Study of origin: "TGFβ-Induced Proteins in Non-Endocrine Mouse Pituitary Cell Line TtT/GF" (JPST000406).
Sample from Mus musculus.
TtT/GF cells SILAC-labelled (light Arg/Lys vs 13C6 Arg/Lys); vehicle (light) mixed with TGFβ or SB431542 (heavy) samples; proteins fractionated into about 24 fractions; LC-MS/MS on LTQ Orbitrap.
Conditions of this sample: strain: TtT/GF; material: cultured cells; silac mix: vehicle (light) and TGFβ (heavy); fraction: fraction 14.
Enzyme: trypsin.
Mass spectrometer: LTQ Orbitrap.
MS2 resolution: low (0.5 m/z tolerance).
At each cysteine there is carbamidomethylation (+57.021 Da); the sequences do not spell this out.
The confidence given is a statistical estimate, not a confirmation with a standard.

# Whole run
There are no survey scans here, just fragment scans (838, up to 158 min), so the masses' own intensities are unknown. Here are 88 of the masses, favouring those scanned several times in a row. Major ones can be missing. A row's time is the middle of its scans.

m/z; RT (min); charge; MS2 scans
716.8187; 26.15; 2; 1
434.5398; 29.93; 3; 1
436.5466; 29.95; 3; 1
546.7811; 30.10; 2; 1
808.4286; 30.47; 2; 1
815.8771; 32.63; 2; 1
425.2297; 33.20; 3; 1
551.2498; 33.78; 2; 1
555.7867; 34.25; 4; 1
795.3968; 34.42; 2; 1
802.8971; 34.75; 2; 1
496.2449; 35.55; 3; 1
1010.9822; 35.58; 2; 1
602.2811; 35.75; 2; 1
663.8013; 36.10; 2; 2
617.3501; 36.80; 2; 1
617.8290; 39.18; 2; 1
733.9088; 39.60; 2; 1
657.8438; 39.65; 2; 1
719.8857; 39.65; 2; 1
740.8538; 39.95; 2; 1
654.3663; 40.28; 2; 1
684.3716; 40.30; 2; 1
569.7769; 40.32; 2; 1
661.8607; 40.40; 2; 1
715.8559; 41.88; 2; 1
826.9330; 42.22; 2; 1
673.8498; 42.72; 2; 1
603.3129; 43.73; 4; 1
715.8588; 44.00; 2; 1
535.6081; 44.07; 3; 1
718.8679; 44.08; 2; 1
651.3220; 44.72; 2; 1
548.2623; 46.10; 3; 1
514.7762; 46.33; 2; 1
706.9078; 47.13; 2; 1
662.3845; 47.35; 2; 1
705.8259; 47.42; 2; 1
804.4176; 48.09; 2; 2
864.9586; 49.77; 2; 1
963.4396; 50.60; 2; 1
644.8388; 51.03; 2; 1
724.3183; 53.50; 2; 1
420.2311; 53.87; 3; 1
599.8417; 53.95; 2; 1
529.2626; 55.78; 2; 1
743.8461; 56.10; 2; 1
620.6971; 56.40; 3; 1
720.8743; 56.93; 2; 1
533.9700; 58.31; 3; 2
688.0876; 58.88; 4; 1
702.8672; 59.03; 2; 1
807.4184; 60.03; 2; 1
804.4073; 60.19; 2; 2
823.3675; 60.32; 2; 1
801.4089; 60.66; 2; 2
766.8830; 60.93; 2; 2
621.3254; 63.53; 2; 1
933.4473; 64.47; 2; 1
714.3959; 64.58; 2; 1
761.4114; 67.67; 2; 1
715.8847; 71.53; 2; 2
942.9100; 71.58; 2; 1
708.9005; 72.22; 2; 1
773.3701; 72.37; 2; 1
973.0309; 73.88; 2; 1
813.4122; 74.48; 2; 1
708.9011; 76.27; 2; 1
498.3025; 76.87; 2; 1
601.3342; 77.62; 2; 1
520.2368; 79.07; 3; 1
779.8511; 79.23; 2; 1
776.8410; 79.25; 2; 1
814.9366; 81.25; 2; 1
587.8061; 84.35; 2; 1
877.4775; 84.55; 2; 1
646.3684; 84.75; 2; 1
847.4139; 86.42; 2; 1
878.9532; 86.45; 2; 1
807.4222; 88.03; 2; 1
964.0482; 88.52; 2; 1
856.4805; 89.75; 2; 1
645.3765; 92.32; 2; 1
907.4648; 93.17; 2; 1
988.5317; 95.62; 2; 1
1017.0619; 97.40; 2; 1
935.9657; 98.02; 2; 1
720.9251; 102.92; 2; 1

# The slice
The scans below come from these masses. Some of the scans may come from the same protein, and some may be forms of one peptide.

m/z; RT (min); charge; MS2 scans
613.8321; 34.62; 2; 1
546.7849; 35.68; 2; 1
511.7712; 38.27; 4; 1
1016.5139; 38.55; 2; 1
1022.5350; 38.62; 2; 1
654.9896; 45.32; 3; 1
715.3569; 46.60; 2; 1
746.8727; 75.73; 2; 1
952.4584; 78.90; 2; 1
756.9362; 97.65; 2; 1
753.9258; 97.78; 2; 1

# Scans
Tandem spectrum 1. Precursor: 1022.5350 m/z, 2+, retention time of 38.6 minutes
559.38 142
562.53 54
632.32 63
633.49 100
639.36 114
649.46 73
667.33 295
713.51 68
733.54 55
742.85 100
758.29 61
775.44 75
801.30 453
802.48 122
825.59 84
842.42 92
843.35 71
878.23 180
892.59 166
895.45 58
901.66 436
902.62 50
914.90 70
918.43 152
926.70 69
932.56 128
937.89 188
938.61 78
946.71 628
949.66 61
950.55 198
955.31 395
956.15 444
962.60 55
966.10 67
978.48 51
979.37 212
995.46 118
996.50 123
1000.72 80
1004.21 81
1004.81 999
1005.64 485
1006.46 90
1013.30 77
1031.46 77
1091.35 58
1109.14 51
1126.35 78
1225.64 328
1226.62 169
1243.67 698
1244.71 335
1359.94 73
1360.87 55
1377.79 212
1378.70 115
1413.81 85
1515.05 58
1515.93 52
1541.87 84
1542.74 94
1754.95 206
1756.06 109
Ranked matches:
1. IETWHK[+6.0201]PDLGTQENVHK[+6.0201]: confident, 99%
Source protein: Phosphatidylinositol transfer protein alpha isoform (Pitpna, P53810)
Fragment annotation:
1243.67 → y11
946.71 → b16²⁺
801.30 → b6
901.66 → y15²⁺
1244.71 → y11 isotope
667.33 → b5
1377.79 → y12
1754.95 → b15
878.23 → b15²⁺
892.59 → y15-H2O²⁺
918.43 → y8
996.50 → b8-NH3
802.48 → b6 isotope
995.46 → b8-H2O
1378.70 → y12 isotope
639.36 → a5
1756.06 → b15 isotope
1542.74 → b13 isotope
1541.87 → b13
1031.46 → y9
649.46 → b5-H2O
966.10 → y16²⁺
632.32 → y5

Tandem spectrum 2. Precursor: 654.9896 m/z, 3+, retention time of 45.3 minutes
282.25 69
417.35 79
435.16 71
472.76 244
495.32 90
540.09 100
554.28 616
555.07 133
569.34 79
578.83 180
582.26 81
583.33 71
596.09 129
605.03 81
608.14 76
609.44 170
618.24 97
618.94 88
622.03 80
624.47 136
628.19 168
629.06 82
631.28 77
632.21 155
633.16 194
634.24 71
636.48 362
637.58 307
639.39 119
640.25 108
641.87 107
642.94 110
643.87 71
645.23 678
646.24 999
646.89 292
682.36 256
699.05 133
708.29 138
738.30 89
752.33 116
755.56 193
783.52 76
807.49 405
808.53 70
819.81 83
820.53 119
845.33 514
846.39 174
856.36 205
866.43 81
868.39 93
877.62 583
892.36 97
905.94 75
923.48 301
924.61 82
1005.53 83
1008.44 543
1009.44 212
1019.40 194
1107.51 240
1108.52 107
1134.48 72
Ranked matches: unknown

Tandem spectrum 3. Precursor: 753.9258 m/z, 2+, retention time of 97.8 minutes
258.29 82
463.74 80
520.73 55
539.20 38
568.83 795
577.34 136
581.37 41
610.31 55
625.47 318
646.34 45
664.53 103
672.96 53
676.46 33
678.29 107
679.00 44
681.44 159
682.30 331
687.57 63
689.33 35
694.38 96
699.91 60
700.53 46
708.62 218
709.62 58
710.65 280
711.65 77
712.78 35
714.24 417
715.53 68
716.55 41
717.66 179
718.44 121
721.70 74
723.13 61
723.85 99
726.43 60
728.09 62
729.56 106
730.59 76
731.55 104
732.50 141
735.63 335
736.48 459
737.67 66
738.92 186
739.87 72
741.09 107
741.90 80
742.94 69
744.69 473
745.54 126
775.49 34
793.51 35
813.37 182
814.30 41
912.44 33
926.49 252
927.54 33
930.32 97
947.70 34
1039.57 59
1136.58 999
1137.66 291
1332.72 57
Ranked matches:
1. SGILPILVHCLER: confident, 99%
Source protein: Importin subunit alpha-3 (Kpna4, O35343)
Fragment annotation:
1136.58 → y9
568.83 → y9²⁺
744.69 → precursor-H2O²⁺
714.24 → y5
682.30 → y11²⁺
625.47 → y10²⁺
1137.66 → y9 isotope
710.65 → y12²⁺
926.49 → y7
813.37 → y6
577.34 → y4
694.38 → b7
258.29 → b3
463.74 → y7²⁺
1039.57 → y8
1332.72 → b12
814.30 → y6 isotope
581.37 → b6
793.51 → b8
775.49 → b8-H2O
676.46 → b7-H2O
927.54 → y7 isotope
912.44 → b9-H2O

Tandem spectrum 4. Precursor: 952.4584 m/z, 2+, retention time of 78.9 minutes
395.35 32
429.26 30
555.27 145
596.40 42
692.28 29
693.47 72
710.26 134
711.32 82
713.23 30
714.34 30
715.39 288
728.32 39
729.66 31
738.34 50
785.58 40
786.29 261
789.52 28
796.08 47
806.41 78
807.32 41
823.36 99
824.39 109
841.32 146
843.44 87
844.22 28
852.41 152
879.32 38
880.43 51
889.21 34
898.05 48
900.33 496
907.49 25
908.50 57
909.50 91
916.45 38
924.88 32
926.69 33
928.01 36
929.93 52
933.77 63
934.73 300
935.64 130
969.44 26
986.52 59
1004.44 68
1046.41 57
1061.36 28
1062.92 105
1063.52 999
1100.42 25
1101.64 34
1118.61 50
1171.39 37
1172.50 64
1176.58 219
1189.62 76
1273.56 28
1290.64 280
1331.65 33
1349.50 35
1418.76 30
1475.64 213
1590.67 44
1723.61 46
Ranked matches:
1. LSLDGQNIYNACCTLR[+6.0201]: confident, 99%
Source protein: Polypyrimidine tract-binding protein 1 (Ptbp1, P17225)
Fragment annotation:
1063.52 → y8
900.33 → y7
715.39 → y5
1290.64 → y10
786.29 → y6
1176.58 → y9
1475.64 → y12
852.41 → y14²⁺
841.32 → b8
555.27 → y4
710.26 → b7-H2O
824.39 → b8-NH3
823.36 → b8-H2O
843.44 → y14-H2O²⁺
1189.62 → b11
1004.44 → b9
1172.50 → b11-NH3
986.52 → b9-H2O
1046.41 → y8-NH3
738.34 → y12²⁺
1118.61 → b10
1723.61 → b15
1590.67 → y13
596.40 → b6-H2O
728.32 → b7
1171.39 → b11-H2O
1349.50 → b12
1331.65 → b12-H2O
395.35 → y3
1418.76 → y11
429.26 → b4
1273.56 → y10-NH3
1100.42 → b10-H2O

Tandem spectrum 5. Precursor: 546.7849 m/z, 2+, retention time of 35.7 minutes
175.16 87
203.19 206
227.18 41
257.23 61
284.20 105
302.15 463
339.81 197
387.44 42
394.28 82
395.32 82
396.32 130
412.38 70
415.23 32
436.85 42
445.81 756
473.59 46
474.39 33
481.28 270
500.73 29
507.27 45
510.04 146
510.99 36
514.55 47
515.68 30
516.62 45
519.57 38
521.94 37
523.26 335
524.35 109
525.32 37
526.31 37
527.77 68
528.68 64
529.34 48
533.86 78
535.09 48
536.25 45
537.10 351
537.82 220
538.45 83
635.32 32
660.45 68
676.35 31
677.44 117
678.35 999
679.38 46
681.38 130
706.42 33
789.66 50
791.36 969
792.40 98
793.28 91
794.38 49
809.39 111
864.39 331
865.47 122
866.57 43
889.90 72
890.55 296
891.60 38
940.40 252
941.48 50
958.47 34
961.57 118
Ranked matches:
1. MAVLHEQMK[+6.0201]: confident, 99%
Source protein: Nuclear autoantigenic sperm protein (Nasp, Q99MD9)
Fragment annotation:
678.35 → y5
791.36 → y6
445.81 → y7²⁺
302.15 → b3
890.55 → y7
481.28 → y8²⁺
940.40 → b8
537.82 → precursor-H2O²⁺
203.19 → b2
339.81 → y5²⁺
681.38 → b6
396.32 → y6²⁺ or b7-H2O²⁺
961.57 → y8
809.39 → b7
284.20 → y2 or b3-H2O
175.16 → a2
395.32 → y3-NH3
394.28 → y3-H2O
412.38 → y3
941.48 → b8 isotope
679.38 → y5 isotope
891.60 → y7 isotope
415.23 → b4

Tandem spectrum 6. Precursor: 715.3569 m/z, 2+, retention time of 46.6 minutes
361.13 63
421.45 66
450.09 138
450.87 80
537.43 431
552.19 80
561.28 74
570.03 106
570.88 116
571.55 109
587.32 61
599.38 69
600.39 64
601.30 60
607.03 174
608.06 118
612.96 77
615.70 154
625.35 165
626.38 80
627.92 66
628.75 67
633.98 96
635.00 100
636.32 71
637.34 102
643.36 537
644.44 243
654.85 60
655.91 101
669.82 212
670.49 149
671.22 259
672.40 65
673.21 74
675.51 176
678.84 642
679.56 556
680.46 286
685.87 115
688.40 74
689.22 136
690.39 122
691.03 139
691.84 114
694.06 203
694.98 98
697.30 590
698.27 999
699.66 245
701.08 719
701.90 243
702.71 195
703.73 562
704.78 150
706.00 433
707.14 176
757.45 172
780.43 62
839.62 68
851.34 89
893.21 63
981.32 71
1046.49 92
Ranked matches:
1. LSCFAQSVSPAEK[+6.0201]: possible, 50%
Source protein: Fascin (Fscn1, Q61553), if the peptide is right
Fragment annotation:
706.00 → precursor-H2O²⁺
537.43 → y5
450.09 → y4
689.22 → b6-H2O
851.34 → y8
561.28 → b5-H2O
636.32 → y6
361.13 → b3

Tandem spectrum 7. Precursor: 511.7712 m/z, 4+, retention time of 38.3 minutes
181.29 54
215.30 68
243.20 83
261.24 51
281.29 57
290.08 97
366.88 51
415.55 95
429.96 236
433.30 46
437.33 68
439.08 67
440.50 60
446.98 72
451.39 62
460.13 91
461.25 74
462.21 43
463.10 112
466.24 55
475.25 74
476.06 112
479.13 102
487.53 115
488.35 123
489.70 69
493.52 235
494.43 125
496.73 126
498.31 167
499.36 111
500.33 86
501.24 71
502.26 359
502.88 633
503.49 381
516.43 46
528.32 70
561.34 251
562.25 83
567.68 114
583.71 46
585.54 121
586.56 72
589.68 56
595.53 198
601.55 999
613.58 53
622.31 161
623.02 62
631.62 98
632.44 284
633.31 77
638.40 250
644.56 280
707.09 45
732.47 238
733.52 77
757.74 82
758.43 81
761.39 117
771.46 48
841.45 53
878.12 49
Ranked matches:
1. IETWHK[+6.0201]PDLGTQENVHK[+6.0201]: confident, 99%
Source protein: Phosphatidylinositol transfer protein alpha isoform (Pitpna, P53810)
Fragment annotation:
601.55 → y15³⁺
503.49 → y4
502.26 → a4
632.44 → y5
644.56 → y16³⁺
498.31 → b8-H2O²⁺
622.31 → y11²⁺
631.62 → b16³⁺
290.08 → y2
415.55 → y11³⁺
460.13 → y8²⁺ or y12³⁺
243.20 → b2
633.31 → y5 isotope
215.30 → a2
878.12 → b15²⁺
771.46 → b13²⁺
516.43 → y9²⁺
707.09 → b12²⁺

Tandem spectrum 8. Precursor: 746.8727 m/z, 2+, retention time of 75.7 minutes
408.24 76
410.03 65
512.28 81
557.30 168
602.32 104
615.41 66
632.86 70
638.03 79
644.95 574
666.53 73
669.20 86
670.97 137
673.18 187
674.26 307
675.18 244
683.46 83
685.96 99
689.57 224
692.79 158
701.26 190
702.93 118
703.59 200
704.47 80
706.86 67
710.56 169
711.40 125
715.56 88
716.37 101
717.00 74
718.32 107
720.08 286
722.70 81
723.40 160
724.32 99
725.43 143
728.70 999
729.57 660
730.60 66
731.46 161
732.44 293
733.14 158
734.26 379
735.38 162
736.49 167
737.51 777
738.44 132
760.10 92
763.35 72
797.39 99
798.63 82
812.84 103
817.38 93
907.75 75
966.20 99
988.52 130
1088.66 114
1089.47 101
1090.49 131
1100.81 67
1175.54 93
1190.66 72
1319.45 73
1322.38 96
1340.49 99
Ranked matches:
1. GGSTTGSQFLEQFK[+6.0201]: possible, 55%
Source protein: Ubiquitin-associated protein 2-like (Ubap2l, Q80X50), if the peptide is right
Fragment annotation:
737.51 → precursor-H2O²⁺
557.30 → y4
718.32 → y13²⁺
1340.49 → b13
1175.54 → b12-H2O
817.38 → y6
1190.66 → y10

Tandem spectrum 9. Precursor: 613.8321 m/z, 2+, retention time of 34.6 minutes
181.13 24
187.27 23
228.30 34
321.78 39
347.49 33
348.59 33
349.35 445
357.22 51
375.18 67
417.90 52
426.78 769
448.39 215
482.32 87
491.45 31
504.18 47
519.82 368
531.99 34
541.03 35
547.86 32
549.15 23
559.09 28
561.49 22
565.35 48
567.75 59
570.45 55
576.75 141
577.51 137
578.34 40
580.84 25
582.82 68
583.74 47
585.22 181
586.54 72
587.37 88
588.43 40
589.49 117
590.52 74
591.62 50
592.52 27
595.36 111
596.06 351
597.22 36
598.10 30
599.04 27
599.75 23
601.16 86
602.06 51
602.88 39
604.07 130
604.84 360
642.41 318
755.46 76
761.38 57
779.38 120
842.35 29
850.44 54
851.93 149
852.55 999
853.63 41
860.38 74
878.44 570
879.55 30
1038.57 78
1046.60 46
Ranked matches:
1. STGEPLGHVPAR[+6.0201]: confident, 99%
Source protein: Lipoma-preferred partner homolog (Lpp, Q8BFW7)
Fragment annotation:
852.55 → y8
426.78 → y8²⁺
878.44 → b9
349.35 → y3
519.82 → y10²⁺
604.84 → precursor-H2O²⁺
642.41 → y6
448.39 → y4
585.22 → b6 or y5
779.38 → b8
482.32 → y9-H2O²⁺
1038.57 → y10
755.46 → y7
860.38 → b9-H2O
375.18 → b4
761.38 → b8-H2O
570.45 → y11²⁺
850.44 → a9
357.22 → b4-H2O
1046.60 → b11
853.63 → y8 isotope
879.55 → b9 isotope
181.13 → y1

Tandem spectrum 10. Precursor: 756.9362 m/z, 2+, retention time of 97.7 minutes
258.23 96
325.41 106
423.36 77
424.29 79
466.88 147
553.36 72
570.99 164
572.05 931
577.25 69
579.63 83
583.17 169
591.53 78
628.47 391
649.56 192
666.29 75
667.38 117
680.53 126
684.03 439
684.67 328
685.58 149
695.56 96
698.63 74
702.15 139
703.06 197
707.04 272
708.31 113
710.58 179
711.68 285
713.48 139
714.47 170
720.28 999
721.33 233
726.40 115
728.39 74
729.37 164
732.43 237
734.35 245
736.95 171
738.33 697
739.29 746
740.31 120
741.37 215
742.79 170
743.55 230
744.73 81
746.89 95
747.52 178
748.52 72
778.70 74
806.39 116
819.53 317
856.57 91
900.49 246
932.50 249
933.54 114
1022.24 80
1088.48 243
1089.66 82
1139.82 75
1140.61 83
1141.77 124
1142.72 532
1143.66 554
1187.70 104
Compared with scan 3, the neutral mass is about 6.02 Da heavier. Recurring here: scan 3's b3. Moved by the same mass, divided by the ion's charge: scan 3's y4 to 583.17, y5 to 720.28, y6 to 819.53, y7 to 932.50, y7²⁺ to 466.88.
Ranked matches:
1. SGILPILVHCLER[+6.0201]: confident, 99%
Source protein: Importin subunit alpha-3 (Kpna4, O35343)
Fragment annotation:
720.28 → y5
572.05 → y9²⁺
1142.72 → y9
628.47 → y10²⁺
819.53 → y6
932.50 → y7
721.33 → y5 isotope
583.17 → y4
466.88 → y7²⁺
713.48 → y12²⁺
933.54 → y7 isotope
258.23 → b3
423.36 → y3
553.36 → a6

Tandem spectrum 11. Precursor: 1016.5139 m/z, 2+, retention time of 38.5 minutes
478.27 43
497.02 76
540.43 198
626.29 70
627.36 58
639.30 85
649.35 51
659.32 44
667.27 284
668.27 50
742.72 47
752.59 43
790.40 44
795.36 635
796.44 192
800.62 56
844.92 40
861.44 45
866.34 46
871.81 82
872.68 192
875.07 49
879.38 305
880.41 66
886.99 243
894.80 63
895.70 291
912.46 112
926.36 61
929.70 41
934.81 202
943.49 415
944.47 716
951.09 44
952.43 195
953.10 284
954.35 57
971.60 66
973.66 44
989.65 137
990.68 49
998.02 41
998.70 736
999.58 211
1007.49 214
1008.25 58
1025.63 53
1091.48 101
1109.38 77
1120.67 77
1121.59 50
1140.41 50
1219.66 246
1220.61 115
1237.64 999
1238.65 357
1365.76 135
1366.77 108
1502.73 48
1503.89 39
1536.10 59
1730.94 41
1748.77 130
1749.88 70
Against scan 1, this peptide measures about 12.04 Da lighter. Shared peaks include scan 1's b5. Moved by the same mass, divided by the ion's charge: that scan's y12 to 1365.76, y15²⁺ to 895.70.
Ranked matches:
1. IETWHKPDLGTQENVHK: confident, 99%
Source protein: Phosphatidylinositol transfer protein alpha isoform (Pitpna, P53810)
Fragment annotation:
1237.64 → y11
795.36 → b6
943.49 → b16²⁺
1238.65 → y11 isotope
895.70 → y15²⁺
667.27 → b5
1219.66 → y11-H2O
796.44 → b6 isotope
1365.76 → y12
1748.77 → b15
912.46 → y8
1366.77 → y12 isotope
639.30 → a5
1120.67 → b9
626.29 → y5
1749.88 → b15 isotope
1025.63 → y9
649.35 → b5-H2O
1140.41 → y10
668.27 → b5 isotope
1121.59 → b9 isotope
1502.73 → y13
1730.94 → b15-H2O
844.92 → y14²⁺
1503.89 → y13 isotope

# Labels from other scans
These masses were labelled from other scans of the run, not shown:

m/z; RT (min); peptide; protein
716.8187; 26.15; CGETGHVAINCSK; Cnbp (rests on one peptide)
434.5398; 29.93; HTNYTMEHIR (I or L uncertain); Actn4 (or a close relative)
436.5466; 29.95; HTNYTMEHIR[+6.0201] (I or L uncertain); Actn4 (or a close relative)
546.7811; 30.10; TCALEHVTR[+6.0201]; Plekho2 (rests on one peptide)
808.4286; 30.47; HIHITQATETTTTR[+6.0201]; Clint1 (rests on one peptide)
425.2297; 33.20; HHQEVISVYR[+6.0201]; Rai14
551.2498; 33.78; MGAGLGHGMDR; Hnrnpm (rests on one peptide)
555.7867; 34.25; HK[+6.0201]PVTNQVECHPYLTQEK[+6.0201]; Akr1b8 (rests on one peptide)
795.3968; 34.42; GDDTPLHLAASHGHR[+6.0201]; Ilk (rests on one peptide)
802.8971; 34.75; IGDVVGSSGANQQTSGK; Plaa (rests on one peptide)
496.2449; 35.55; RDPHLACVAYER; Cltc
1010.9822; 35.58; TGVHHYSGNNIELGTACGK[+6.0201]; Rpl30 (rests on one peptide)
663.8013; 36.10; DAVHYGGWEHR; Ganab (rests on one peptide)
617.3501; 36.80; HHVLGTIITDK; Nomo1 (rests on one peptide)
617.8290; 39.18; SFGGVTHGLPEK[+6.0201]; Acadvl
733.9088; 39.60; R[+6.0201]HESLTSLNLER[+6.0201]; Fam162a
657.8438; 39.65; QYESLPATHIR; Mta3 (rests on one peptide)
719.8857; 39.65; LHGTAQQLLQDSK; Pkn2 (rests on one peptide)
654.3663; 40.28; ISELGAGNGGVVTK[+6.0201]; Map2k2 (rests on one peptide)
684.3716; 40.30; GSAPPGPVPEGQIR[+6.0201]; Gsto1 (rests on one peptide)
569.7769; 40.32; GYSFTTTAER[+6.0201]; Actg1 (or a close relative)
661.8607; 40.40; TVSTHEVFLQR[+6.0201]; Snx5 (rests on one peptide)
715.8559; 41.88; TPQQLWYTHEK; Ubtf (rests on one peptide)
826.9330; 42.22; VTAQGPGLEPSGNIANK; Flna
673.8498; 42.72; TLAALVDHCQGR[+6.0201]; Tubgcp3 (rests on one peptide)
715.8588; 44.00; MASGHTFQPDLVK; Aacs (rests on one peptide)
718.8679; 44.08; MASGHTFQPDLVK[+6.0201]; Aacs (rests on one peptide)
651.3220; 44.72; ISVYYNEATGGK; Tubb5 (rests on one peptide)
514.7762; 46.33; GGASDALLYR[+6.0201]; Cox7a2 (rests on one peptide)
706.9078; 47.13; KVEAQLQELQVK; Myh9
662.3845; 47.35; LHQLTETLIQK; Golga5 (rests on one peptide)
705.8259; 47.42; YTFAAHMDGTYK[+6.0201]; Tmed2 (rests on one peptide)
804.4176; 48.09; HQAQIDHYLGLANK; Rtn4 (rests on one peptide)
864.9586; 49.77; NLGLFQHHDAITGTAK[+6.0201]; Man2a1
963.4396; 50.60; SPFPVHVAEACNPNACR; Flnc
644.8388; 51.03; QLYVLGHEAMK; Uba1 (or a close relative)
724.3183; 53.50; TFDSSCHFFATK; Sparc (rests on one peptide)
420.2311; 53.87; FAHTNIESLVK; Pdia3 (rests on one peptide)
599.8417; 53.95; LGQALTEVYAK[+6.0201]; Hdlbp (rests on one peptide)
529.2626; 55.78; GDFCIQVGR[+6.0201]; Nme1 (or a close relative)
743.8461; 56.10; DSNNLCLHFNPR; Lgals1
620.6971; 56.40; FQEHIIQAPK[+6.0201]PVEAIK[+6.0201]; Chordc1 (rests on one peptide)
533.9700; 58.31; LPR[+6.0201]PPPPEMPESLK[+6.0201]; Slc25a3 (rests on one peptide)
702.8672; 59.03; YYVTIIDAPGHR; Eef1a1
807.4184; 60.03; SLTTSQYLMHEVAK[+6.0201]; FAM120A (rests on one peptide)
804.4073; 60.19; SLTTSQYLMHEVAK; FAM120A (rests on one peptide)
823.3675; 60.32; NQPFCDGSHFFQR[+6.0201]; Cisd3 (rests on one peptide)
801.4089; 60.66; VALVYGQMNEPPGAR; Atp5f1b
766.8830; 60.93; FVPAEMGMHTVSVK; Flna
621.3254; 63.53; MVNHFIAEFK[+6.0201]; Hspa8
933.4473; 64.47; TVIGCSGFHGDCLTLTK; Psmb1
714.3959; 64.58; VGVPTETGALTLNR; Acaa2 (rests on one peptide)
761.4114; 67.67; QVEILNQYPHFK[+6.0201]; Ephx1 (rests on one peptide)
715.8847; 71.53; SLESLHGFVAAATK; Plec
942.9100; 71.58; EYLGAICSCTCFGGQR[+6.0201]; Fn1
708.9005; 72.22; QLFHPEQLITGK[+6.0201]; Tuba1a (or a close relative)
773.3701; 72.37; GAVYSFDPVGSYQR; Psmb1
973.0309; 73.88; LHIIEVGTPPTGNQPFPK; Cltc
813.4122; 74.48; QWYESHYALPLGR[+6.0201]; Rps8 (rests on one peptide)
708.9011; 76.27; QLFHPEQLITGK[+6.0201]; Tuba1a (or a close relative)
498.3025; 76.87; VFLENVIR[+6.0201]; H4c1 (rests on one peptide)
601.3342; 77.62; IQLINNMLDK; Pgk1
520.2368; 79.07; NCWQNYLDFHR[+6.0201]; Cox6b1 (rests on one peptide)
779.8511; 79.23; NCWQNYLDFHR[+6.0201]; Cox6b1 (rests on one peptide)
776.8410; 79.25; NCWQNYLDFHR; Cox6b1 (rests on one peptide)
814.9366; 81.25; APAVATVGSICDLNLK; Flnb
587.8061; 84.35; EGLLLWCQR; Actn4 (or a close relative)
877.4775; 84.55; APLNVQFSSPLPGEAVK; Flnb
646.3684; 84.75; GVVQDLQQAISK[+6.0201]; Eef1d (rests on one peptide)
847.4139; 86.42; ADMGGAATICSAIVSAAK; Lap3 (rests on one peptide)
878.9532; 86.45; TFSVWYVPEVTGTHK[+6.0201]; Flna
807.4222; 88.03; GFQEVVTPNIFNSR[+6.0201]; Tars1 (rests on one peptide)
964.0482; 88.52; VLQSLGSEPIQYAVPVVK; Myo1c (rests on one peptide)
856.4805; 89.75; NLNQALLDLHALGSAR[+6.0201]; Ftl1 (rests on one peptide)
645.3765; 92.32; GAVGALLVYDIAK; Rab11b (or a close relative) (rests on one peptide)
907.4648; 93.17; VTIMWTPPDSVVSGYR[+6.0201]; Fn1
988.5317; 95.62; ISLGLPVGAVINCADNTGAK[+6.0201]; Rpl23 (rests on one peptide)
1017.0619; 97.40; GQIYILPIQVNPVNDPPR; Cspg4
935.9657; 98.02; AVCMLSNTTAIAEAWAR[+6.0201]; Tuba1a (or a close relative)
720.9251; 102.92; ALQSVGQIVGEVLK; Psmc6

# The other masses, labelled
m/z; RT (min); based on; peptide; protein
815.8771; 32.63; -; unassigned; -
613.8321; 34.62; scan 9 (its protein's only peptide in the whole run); STGEPLGHVPAR[+6.0201]; Lpp (rests on one peptide)
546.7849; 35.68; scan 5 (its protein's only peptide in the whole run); MAVLHEQMK[+6.0201]; Nasp (rests on one peptide)
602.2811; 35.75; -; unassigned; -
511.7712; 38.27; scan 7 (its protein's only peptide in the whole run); IETWHK[+6.0201]PDLGTQENVHK[+6.0201]; Pitpna (rests on one peptide)
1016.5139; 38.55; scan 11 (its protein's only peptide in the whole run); IETWHKPDLGTQENVHK; Pitpna (rests on one peptide)
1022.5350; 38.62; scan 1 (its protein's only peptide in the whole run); IETWHK[+6.0201]PDLGTQENVHK[+6.0201]; Pitpna (rests on one peptide)
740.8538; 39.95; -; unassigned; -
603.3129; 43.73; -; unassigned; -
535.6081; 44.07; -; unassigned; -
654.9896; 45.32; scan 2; unassigned; -
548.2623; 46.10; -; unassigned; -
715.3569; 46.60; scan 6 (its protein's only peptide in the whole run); LSCFAQSVSPAEK[+6.0201] (uncertain); Fscn1, if the peptide is right (rests on one peptide)
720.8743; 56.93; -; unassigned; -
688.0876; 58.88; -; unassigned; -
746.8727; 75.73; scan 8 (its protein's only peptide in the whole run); GGSTTGSQFLEQFK[+6.0201] (uncertain); Ubap2l, if the peptide is right (rests on one peptide)
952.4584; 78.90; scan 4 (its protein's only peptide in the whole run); LSLDGQNIYNACCTLR[+6.0201]; Ptbp1 (rests on one peptide)
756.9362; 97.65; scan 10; SGILPILVHCLER[+6.0201]; Kpna4
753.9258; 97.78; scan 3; SGILPILVHCLER; Kpna4